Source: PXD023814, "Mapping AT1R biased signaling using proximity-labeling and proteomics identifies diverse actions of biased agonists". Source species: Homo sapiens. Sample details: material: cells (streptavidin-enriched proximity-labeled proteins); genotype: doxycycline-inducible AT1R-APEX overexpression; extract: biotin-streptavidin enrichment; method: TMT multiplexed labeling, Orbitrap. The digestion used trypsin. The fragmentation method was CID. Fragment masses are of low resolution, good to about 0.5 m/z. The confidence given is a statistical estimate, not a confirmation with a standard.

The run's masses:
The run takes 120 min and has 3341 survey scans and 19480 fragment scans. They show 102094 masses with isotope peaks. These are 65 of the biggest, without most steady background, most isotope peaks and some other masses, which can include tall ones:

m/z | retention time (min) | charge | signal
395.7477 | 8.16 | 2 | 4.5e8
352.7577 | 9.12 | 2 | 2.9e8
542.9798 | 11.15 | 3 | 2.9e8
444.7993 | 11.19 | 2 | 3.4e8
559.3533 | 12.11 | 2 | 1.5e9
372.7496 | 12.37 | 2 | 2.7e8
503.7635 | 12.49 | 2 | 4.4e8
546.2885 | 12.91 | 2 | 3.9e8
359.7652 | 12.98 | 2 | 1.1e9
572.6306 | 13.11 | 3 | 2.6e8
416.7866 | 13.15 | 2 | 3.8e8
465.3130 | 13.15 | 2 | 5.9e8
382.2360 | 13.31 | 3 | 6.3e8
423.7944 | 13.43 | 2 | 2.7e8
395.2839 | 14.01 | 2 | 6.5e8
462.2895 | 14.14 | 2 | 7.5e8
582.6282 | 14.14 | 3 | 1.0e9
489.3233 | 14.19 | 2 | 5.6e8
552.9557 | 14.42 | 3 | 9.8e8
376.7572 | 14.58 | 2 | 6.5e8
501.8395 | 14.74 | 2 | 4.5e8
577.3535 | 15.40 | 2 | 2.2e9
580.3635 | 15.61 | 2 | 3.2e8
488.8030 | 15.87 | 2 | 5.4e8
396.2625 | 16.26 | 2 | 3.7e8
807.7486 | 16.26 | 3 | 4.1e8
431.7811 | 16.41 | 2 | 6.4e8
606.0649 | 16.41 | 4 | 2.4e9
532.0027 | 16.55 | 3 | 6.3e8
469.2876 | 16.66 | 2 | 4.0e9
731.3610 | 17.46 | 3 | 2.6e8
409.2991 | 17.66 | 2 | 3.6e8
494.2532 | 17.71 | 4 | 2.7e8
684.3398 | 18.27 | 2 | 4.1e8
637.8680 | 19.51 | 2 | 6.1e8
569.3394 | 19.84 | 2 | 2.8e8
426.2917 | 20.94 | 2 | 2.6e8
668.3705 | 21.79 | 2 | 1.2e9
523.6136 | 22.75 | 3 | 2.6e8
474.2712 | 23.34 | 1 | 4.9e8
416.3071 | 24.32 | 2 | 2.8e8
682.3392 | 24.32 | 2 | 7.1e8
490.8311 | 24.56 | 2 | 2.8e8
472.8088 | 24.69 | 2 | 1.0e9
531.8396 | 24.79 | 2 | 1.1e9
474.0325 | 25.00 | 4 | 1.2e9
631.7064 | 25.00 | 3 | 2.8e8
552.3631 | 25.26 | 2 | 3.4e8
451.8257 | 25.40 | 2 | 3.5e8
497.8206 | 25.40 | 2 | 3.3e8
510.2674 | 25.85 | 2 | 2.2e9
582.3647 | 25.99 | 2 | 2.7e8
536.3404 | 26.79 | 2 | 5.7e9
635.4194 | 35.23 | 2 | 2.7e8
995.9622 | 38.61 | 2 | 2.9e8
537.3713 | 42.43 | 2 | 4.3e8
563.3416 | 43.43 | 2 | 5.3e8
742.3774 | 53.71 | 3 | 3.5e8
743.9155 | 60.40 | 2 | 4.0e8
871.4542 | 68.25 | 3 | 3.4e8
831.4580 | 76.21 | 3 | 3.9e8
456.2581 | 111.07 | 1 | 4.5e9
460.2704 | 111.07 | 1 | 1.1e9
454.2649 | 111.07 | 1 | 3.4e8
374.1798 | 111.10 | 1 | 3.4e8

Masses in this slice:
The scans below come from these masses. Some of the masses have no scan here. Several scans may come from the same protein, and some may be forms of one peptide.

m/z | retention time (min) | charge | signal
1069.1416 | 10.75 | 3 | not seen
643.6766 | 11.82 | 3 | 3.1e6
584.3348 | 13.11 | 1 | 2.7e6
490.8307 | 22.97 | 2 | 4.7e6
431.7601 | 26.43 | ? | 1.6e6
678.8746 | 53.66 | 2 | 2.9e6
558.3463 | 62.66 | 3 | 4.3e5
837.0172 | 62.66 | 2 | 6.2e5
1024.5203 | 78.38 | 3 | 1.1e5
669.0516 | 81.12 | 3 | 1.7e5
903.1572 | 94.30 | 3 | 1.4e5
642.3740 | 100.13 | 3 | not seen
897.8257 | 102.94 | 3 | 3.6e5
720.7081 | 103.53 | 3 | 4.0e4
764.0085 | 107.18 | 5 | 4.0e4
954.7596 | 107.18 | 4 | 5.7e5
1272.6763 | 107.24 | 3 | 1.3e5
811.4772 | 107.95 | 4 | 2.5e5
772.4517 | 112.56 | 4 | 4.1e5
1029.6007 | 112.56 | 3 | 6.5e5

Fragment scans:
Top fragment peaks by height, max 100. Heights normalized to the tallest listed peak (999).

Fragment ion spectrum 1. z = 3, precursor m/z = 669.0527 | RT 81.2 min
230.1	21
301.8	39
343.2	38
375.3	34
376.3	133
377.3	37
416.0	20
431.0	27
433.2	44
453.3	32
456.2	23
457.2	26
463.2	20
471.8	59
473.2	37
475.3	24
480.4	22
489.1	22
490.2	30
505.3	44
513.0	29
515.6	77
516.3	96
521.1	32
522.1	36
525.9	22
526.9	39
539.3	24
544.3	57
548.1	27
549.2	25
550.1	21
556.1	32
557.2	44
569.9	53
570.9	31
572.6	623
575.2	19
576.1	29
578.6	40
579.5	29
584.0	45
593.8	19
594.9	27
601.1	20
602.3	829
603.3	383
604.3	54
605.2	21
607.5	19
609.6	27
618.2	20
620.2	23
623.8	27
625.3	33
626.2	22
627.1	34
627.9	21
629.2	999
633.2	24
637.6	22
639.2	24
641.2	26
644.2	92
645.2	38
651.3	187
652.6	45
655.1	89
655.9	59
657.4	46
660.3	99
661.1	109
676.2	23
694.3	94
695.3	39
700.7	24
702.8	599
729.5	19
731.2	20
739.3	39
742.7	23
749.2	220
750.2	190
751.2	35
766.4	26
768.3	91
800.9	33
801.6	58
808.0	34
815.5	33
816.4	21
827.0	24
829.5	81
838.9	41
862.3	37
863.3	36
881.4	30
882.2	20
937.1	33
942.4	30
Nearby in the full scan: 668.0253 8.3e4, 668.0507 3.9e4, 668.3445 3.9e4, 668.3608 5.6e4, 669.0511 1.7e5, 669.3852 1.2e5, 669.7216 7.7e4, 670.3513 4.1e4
Call: [TMT6plex]-FPTPESAALLFPEK[TMT6plex]
ID confidence: 0.99
Assignments:
y1	376.3
y2	505.3
b9^2	572.6
y3	602.3
y3+i	603.3
b10^2	629.2
b11^2	702.8
y4	749.2

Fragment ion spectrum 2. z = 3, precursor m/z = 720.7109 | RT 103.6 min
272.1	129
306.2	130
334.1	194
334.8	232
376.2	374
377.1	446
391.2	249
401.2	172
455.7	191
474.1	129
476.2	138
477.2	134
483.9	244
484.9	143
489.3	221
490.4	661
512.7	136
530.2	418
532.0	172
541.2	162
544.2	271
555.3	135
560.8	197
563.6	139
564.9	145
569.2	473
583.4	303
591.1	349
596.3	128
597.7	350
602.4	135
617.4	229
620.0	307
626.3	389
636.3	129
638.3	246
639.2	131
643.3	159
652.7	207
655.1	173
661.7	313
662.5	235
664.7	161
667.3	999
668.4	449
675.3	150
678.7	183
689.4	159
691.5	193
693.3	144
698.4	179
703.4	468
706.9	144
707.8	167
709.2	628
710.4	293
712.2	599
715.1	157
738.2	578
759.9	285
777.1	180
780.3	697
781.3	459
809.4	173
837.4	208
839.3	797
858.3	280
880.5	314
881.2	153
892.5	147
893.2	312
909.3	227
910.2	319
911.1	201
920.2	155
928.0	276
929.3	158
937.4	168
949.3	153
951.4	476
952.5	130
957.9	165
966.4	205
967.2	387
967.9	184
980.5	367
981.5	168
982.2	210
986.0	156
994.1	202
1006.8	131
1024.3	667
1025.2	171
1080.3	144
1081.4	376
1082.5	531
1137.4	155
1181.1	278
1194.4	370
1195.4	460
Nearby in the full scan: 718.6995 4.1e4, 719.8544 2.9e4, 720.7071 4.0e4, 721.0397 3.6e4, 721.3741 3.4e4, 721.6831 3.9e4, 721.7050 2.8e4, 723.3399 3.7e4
Call: [TMT6plex]-C[Carbamidomethyl]FTAAEAVDWLHELLR
ID confidence: 0.99
Assignments:
y5^2	334.1
y3	401.2
y4	530.2
y8^2	541.2
y9^2 or y15^3	591.1
b9^2	597.7
y10^2	626.3
b3	638.3
b3+i	639.2
y5	667.3
y5+i	668.4
b4	709.2
b4+i	710.4
b5 or y6	780.3
b13^2	880.5
b6	909.3
b14-H2O^2	928.0
b14^2	937.4
y7	966.4
b7	980.5
b7+i	981.5
y8	1081.4
b9	1194.4

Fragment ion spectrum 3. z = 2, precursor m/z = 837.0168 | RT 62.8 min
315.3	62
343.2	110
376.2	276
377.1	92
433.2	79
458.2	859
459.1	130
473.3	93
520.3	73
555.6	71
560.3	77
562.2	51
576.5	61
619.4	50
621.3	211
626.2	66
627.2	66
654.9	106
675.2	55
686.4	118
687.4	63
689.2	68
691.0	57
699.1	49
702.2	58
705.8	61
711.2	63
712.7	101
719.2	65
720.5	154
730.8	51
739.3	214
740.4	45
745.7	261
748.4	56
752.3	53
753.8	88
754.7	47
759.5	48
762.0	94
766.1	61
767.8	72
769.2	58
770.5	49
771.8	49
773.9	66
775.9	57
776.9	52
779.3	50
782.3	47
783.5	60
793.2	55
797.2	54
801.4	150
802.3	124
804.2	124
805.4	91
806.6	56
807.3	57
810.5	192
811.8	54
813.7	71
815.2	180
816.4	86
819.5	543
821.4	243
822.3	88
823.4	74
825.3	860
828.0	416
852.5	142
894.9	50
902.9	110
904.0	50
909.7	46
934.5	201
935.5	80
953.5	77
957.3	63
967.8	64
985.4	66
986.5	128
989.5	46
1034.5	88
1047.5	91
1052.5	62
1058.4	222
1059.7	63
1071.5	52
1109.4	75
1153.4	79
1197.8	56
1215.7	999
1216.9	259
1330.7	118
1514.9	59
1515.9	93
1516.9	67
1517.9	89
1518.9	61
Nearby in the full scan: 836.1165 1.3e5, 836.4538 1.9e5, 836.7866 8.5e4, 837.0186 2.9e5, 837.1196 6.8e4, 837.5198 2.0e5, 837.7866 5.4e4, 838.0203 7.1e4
Call: [TMT6plex]-IDPALLTVTSGK[TMT6plex]
ID confidence: 0.99
Assignments:
a1	315.3
b1	343.2
y1	376.2
y1+i	377.1
y2	433.2
b2	458.2
b2+i	459.1
y3	520.3
y4	621.3
y5	720.5
b5	739.3
b5+i	740.4
y6	821.4
y6+i	822.3
precursor-H2O^2	828.0
b6	852.5
y7	934.5
b7	953.5
b8-H2O	1034.5
y8	1047.5
y10	1215.7
y10+i	1216.9
y11	1330.7

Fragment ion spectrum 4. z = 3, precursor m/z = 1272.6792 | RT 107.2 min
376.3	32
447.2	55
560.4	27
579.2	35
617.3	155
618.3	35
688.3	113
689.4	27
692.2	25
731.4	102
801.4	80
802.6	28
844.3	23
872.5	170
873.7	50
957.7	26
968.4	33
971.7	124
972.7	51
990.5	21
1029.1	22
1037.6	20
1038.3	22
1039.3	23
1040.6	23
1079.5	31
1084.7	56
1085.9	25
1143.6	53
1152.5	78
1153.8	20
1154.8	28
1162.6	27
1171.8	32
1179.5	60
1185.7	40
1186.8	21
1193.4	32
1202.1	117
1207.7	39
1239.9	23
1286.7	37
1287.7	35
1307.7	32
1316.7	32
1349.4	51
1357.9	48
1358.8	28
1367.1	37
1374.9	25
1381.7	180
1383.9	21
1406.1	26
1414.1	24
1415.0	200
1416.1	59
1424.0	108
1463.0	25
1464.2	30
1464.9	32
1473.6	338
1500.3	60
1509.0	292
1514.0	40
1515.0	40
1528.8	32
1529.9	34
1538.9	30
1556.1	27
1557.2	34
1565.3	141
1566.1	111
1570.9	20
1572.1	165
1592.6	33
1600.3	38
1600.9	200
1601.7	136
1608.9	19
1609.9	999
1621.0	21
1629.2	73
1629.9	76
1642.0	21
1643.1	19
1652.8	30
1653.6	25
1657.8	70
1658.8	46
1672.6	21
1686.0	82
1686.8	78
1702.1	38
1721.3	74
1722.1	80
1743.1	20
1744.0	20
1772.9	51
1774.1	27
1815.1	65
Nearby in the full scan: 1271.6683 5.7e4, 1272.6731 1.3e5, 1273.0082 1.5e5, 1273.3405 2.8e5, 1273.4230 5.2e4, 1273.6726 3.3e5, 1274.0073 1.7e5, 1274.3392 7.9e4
Call: [TMT6plex]-PHDIFEANDLFENGNMTQVQTTLVALAGLAK[TMT6plex]
ID confidence: 0.99
Assignments:
y1	376.3
y2	447.2
y3	560.4
b3	579.2
y4	617.3
y4+i	618.3
y5	688.3
y5+i	689.4
b4	692.2
y6	801.4
y6+i	802.6
y7	872.5
y7+i	873.7
b6	968.4
y8	971.7
y8+i	972.7
y9	1084.7
y10	1185.7
y10+i	1186.8
y11	1286.7
y11+i	1287.7
b10	1381.7
y12	1415.0
y12+i	1416.1
y13	1514.0
y13+i	1515.0
b11	1528.8
b11+i	1529.9
b27^2	1600.3
y14	1642.0
y14+i	1643.1
b12	1657.8
b12+i	1658.8
y15	1743.1
y15+i	1744.0

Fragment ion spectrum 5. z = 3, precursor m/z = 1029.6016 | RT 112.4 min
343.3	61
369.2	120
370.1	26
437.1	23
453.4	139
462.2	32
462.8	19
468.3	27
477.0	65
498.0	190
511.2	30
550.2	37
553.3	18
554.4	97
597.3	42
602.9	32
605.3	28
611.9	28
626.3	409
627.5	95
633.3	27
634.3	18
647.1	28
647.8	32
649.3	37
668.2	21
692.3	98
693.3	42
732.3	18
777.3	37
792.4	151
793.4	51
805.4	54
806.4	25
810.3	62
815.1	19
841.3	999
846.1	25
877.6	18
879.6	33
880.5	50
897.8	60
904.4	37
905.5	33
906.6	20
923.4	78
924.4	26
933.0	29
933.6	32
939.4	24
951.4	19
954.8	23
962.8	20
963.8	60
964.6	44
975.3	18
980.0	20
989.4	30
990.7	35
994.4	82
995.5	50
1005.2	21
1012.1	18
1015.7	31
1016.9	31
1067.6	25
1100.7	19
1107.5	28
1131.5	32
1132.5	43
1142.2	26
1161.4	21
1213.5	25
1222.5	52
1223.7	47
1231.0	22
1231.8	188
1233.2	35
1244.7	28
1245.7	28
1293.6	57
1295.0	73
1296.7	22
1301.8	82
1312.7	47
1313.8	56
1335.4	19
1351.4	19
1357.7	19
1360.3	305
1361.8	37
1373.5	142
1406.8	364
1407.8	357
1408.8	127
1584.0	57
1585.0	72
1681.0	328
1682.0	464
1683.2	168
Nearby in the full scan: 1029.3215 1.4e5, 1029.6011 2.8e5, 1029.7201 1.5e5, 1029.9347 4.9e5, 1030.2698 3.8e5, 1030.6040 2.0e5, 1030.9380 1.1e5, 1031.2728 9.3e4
Call: [TMT6plex]-LPADPSLALDALPPELLVQVLSHVPPR
ID confidence: 0.99
Assignments:
b1	343.3
y3	369.2
y3+i	370.1
y4	468.3
b8^2	498.0
b3	511.2
b9^2	554.4
y5	605.3
b4	626.3
b4+i	627.5
y6	692.3
y6+i	693.3
y14^2 or b6-H2O	792.4
y7	805.4
y7+i	806.4
b6	810.3
y15^2	841.3
y8	904.4
b7	923.4
b7+i	924.4
y17^2	933.0
y18^2	990.7
b8	994.4
b8+i	995.5
b9	1107.5
y11	1244.7
y11+i	1245.7
b11	1293.6
y12	1357.7
b12	1406.8
b12+i	1407.8
y14	1584.0
y15	1681.0

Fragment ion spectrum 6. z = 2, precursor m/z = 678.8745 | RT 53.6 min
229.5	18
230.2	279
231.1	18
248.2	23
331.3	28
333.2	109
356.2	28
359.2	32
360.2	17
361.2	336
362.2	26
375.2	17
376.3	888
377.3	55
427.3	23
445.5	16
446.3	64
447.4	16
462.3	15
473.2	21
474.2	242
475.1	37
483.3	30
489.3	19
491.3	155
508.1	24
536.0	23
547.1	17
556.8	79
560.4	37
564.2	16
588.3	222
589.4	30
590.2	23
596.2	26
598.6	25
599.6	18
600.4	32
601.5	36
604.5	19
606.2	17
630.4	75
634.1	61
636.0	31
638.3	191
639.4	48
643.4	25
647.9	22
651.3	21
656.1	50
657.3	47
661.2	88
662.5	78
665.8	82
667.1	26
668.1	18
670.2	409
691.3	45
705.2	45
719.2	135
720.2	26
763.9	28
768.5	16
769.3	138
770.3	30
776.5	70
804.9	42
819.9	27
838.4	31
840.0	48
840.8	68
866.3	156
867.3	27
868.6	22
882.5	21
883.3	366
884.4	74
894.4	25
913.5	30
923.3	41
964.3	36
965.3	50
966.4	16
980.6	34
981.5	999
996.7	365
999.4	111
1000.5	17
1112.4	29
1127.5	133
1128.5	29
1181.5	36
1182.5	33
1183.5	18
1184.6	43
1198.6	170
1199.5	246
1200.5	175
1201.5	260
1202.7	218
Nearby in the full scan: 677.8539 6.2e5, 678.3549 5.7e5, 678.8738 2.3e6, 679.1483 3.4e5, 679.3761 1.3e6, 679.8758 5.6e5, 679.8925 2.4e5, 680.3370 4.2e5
Call: [TMT6plex]-MINMFDK[TMT6plex]
ID confidence: 0.99
Assignments:
a1	333.2
y1-NH3	359.2
b1	361.2
b1+i	362.2
y1	376.3
y1+i	377.3
a2	446.3
y2-H2O	473.2
b2	474.2
b2+i	475.1
y2	491.3
a3	560.4
b3	588.3
b3+i	589.4
y3	638.3
y3+i	639.4
precursor-H2O^2	670.2
b4	719.2
b4+i	720.2
y4	769.3
y4+i	770.3
b5	866.3
b5+i	867.3
y5	883.3
y5+i	884.4
b6-NH3	964.3
b6	981.5
y6	996.7

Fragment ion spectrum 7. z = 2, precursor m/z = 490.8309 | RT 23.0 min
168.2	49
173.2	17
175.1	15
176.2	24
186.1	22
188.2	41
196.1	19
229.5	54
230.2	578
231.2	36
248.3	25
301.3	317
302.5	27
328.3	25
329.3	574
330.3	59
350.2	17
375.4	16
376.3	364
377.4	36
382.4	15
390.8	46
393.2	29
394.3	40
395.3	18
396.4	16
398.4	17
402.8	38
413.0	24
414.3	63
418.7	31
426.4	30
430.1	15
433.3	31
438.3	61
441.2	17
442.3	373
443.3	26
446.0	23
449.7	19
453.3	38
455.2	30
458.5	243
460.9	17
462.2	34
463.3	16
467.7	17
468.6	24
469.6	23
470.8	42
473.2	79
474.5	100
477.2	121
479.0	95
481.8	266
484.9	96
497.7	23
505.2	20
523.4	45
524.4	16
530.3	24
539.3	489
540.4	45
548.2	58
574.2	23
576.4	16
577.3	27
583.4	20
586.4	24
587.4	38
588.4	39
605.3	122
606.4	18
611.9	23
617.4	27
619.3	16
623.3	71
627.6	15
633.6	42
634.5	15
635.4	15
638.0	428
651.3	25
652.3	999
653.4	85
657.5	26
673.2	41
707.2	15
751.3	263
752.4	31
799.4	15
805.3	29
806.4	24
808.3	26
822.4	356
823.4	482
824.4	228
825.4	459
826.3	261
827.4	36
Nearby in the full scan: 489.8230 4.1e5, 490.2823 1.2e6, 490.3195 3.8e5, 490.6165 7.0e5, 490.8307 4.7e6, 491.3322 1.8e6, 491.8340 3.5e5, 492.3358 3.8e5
Call: not identified

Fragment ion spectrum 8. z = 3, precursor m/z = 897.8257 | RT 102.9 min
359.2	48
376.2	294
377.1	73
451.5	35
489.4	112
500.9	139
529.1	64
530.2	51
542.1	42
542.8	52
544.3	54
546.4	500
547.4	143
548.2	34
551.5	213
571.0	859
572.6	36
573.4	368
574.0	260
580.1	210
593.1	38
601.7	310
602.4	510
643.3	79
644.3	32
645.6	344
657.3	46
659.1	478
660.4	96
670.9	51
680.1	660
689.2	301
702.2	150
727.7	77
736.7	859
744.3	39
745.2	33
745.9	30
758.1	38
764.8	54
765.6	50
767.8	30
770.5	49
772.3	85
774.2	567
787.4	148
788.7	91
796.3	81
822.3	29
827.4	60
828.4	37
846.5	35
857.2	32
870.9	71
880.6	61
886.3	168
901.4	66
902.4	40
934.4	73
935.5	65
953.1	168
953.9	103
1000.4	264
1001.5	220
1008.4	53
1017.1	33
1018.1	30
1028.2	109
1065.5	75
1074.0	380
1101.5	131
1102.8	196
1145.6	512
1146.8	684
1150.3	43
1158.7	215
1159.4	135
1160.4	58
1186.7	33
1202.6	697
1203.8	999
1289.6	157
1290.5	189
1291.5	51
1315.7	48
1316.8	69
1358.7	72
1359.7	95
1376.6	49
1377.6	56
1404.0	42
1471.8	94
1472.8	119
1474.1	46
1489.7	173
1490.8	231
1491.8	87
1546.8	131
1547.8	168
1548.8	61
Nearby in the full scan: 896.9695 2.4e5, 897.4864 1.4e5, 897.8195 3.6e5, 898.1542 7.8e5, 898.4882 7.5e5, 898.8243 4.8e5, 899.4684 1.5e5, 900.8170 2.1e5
Call: [TMT6plex]-NWIEEVTGMSIGPNFQLGLK[TMT6plex]
ID confidence: 0.99
Assignments:
y1-NH3	359.2
y1	376.2
y1+i	377.1
y2	489.4
b6^2	500.9
y3	546.4
y3+i	547.4
y8^2	573.4
b3	643.3
b3+i	644.3
b10^2	689.2
y11^2	702.2
y5-NH3	770.5
b4	772.3
b12^2	774.2
y5	787.4
y13^2	796.3
y14^2	846.5
b5	901.4
b5+i	902.4
y6	934.4
b15^2	953.1
b6	1000.4
b17^2	1074.0
b7	1101.5
y8	1145.6
b19^2 or b8	1158.7
y9	1202.6
b9	1289.6
y10	1315.7
b10	1376.6
b11-H2O	1471.8
b11	1489.7
b12	1546.8

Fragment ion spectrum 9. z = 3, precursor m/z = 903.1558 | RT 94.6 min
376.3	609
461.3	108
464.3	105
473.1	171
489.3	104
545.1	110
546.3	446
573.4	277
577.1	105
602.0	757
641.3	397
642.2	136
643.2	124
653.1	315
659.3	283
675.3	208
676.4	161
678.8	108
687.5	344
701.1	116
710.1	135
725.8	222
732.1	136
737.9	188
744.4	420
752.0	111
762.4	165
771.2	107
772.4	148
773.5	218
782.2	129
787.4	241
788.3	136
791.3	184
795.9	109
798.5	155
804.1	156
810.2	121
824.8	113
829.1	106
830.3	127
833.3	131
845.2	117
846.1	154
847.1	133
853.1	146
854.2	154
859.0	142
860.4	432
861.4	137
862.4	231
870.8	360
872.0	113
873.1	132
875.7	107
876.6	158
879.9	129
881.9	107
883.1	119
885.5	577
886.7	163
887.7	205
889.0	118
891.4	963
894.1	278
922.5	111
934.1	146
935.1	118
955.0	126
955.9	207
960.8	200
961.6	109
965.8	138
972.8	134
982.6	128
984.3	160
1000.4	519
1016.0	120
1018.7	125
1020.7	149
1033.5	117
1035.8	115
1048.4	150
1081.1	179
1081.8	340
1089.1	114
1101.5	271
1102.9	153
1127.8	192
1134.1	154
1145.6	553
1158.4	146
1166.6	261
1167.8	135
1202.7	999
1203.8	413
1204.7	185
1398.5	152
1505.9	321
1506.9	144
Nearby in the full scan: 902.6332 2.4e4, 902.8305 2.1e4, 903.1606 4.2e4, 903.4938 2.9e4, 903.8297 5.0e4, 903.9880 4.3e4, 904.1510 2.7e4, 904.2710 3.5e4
Relative to scan 8, this peptide measures about 15.99 Da heavier. Recurring here: that scan's b7, y1, y2, y3, y5, y8, y8^2 and y9. Shifted by that mass, divided by the ion's charge: that scan's b17^2 to 1081.8, y13^2 to 804.1.
Call: [TMT6plex]-NWIEEVTGM[Oxidation]SIGPNFQLGLK[TMT6plex]
ID confidence: 0.99
Assignments:
y1	376.3
y2	489.3
y3	546.3
y8^2	573.4
y9^2	602.0
y4-H2O	641.3
y4-H2O+i	642.2
y4	659.3
b11-H2O^2 or a4	744.4
b4	772.4
y5	787.4
y5+i	788.3
y13^2	804.1
b13^2	830.3
b14^2	887.7
b6	1000.4
y17^2	1033.5
b17^2	1081.8
b7	1101.5
y8	1145.6
b19^2	1166.6
y9	1202.7
y9+i	1203.8

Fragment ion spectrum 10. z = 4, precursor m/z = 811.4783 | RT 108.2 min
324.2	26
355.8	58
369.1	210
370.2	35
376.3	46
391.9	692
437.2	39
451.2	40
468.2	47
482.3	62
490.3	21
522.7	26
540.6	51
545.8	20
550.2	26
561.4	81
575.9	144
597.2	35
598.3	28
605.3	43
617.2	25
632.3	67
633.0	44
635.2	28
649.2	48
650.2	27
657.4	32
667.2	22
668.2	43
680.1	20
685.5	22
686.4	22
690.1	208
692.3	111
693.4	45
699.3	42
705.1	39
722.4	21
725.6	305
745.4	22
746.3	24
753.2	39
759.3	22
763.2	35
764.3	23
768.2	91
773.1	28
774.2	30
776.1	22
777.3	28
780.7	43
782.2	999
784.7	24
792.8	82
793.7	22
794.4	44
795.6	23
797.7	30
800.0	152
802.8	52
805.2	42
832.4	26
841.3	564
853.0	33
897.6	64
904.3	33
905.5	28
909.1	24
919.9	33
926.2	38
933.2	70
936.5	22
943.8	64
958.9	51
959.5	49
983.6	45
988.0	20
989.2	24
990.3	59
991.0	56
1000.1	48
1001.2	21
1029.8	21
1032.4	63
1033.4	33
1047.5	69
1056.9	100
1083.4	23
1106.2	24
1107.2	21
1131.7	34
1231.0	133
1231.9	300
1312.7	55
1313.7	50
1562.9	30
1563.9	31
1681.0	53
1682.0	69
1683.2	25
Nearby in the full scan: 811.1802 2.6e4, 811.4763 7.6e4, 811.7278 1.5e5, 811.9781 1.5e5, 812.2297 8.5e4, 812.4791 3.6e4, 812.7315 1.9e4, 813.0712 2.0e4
Relative to scan 5, the neutral mass is about 156.10 Da heavier. Shared peaks include scan 5's y3, y4, y5, y6, y7, y8, y15 and y15^2. Moved by the same mass, divided by the ion's charge: that scan's b3 to 667.2 (b4 here), b8^2 to 575.9 (b9^2 here), b12 to 1562.9 (b13 here).
Call: [TMT6plex]-RLPADPSLALDALPPELLVQVLSHVPPR
ID confidence: 0.99
Assignments:
y3	369.1
y3+i	370.2
b5^2	391.9
y4	468.2
y15^3	561.4
b9^2	575.9
y5	605.3
b4	667.2
b11^2	690.1
y6	692.3
y6+i	693.4
b12^2	725.6
b5 or b13^2	782.2
y14^2	792.8
y7	805.2
y15^2	841.3
y16^2	897.6
y8	904.3
b17^2	1000.1
y9	1032.4
y9+i	1033.4
b18^2	1056.9
y10	1131.7
y23^2	1231.0
b13	1562.9
b13+i	1563.9
y15	1681.0
y15+i	1682.0

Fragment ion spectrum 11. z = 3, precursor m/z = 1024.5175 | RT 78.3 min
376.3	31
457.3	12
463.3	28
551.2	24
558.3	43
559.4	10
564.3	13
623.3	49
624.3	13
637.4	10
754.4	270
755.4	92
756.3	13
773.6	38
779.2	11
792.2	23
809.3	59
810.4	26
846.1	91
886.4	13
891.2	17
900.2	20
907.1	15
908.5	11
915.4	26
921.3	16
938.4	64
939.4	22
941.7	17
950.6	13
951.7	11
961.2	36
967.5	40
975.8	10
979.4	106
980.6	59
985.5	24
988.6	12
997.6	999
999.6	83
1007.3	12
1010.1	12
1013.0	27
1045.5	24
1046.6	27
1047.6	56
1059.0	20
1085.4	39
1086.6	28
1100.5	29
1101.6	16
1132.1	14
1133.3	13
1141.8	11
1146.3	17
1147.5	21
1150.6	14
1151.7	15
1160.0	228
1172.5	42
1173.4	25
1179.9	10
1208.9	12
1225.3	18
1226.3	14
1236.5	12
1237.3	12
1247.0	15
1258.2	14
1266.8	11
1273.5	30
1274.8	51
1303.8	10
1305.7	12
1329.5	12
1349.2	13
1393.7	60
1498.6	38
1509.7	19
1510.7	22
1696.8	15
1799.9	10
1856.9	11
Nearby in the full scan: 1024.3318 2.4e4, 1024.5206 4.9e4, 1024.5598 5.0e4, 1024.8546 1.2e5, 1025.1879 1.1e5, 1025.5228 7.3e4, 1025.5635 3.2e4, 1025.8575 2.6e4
Call: [TMT6plex]-NLTPVPGAPSQTC[Carbamidomethyl]FVTSFEWC[Carbamidomethyl]SK[TMT6plex]
ID confidence: 0.99
Assignments:
y1	376.3
y2	463.3
b3	558.3
b3+i	559.4
y3	623.3
y3+i	624.3
b5	754.4
b5+i	755.4
y4	809.3
y4+i	810.4
b15^2	900.2
y5	938.4
y5+i	939.4
b8	979.4
b8+i	980.6
y6	1085.4
y18^2	1160.0
y7	1172.5
y7+i	1173.4
y8	1273.5

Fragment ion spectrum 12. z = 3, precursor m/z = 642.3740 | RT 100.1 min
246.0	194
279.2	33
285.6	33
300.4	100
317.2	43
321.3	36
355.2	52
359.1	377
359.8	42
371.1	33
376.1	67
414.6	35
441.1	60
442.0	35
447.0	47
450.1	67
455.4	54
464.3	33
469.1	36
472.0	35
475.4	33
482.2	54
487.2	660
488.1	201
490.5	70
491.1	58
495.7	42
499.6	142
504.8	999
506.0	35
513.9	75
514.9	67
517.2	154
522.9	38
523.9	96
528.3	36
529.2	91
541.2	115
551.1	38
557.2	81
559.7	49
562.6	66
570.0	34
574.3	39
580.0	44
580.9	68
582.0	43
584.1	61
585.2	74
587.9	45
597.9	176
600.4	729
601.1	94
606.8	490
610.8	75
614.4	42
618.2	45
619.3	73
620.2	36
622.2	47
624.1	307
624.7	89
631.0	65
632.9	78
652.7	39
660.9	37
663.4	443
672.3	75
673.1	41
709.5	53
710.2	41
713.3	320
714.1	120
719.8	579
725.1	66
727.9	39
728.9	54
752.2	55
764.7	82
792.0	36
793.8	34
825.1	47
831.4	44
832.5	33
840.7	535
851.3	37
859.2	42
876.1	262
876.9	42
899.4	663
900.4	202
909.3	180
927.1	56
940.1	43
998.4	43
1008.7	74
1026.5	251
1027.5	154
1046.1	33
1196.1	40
Call: [TMT6plex]-DIVDGPTVWLLQLAR
ID confidence: 0.99
Assignments:
y2	246.0
y3	359.1
y7^2	450.1
y4	487.2
y4+i	488.1
y8^2	499.6
b8-H2O^2	504.8
a3	529.2
y9-H2O^2	541.2
b3	557.2
b9-H2O^2	597.9
y5	600.4
b9^2	606.8
b10^2	663.4
b4	672.3
y6	713.3
y6+i	714.1
b11^2	719.8
b13^2	840.7
b14^2	876.1
y7	899.4
y7+i	900.4
b7-H2O	909.3
b8	1026.5
b8+i	1027.5

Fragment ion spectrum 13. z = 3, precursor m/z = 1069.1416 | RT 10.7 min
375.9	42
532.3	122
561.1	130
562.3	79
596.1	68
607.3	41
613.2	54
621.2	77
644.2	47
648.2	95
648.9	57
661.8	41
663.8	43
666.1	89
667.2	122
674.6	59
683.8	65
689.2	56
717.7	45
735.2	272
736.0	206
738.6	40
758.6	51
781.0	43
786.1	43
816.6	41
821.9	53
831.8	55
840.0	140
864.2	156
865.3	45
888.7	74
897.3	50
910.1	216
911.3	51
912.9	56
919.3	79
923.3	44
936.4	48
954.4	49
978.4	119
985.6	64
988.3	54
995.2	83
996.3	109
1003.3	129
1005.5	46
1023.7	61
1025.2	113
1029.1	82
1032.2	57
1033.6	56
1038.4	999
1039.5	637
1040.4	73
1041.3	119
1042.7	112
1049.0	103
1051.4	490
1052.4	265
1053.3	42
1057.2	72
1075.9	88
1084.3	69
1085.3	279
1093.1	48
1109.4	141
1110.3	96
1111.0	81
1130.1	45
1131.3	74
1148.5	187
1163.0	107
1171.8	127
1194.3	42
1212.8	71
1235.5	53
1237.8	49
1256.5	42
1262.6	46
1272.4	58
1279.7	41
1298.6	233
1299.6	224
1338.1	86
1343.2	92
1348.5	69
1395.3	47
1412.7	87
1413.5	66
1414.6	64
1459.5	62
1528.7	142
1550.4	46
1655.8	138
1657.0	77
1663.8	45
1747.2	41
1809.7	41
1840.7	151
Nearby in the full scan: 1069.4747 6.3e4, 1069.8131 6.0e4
Call: [TMT6plex]-QSSYSQQPYNN[Deamidated]QGQQQNMESSGSQGGR
ID confidence: 0.50
Alternative assignments: [TMT6plex]-QSSYSQQPYN[Deamidated]NQGQQQNMESSGSQGGR (confidence 0.20); [TMT6plex]-QSSYSQQPYNNQ[Deamidated]GQQQNMESSGSQGGR (confidence 0.15)
The site of the modification is ambiguous.
Assignments (best match):
b3	532.3
y6	561.1
y7	648.2
y8	735.2
y16^2	840.0
y9	864.2
y9+i	865.3
y17^2	897.3
y18^2	954.4
y10-NH3	978.4
y10	995.2
b7	1038.4
b7+i	1039.5
b16^2	1049.0
y20^2	1084.3
y11	1109.4
y11+i	1110.3
y21^2	1148.5
b18^2	1171.8
b20^2	1279.7
b9	1298.6
b9+i	1299.6
b10	1412.7
b10+i	1413.5
y15	1550.4
b12	1655.8
b12+i	1657.0
b14	1840.7

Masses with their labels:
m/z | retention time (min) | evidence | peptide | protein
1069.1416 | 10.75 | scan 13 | [TMT6plex]-QSSYSQQPYNN[Deamidated]QGQQQNMESSGSQGGR (site uncertain) | TAF15
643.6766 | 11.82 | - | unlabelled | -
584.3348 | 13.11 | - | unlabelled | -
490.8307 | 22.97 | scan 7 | unlabelled | -
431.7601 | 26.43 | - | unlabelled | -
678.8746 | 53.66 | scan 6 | [TMT6plex]-MINMFDK[TMT6plex] | PEF1
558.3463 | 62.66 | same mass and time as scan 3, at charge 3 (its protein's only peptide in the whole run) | [TMT6plex]-IDPALLTVTSGK[TMT6plex] | NCR3LG1 (rests on one peptide)
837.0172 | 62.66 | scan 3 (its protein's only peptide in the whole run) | [TMT6plex]-IDPALLTVTSGK[TMT6plex] | NCR3LG1 (rests on one peptide)
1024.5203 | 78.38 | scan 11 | [TMT6plex]-NLTPVPGAPSQTC[Carbamidomethyl]FVTSFEWC[Carbamidomethyl]SK[TMT6plex] | FBXO17
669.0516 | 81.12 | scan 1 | [TMT6plex]-FPTPESAALLFPEK[TMT6plex] | DEPDC1B
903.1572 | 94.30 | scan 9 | [TMT6plex]-NWIEEVTGM[Oxidation]SIGPNFQLGLK[TMT6plex] | CNN3
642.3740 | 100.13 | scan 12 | [TMT6plex]-DIVDGPTVWLLQLAR | FBXO17
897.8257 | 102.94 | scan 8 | [TMT6plex]-NWIEEVTGMSIGPNFQLGLK[TMT6plex] | CNN3
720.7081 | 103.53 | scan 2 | [TMT6plex]-C[Carbamidomethyl]FTAAEAVDWLHELLR | DEPDC1B
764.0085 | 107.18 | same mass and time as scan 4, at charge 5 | [TMT6plex]-PHDIFEANDLFENGNMTQVQTTLVALAGLAK[TMT6plex] | CNN3
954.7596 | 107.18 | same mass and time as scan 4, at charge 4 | [TMT6plex]-PHDIFEANDLFENGNMTQVQTTLVALAGLAK[TMT6plex] | CNN3
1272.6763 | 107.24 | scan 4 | [TMT6plex]-PHDIFEANDLFENGNMTQVQTTLVALAGLAK[TMT6plex] | CNN3
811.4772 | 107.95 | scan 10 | [TMT6plex]-RLPADPSLALDALPPELLVQVLSHVPPR | FBXO17
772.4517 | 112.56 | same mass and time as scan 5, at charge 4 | [TMT6plex]-LPADPSLALDALPPELLVQVLSHVPPR | FBXO17
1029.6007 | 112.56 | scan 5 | [TMT6plex]-LPADPSLALDALPPELLVQVLSHVPPR | FBXO17

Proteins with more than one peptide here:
- Scans 1 and 2: 2 peptides of DEP domain-containing protein 1B (DEPDC1B, Q8WUY9). These scans cover residues 43-58 and 489-502 of its 529 residues.
- Scans 4, 8 and 9: 2 peptides of Calponin-3 (CNN3, Q15417). These scans cover residues 34-53 and 100-130 of its 329 residues.
- Scans 5, 10, 11 and 12: 4 peptides of F-box only protein 17 (FBXO17, Q96EF6). These scans cover residues 9-36, 51-65 and 136-158 of its 278 residues.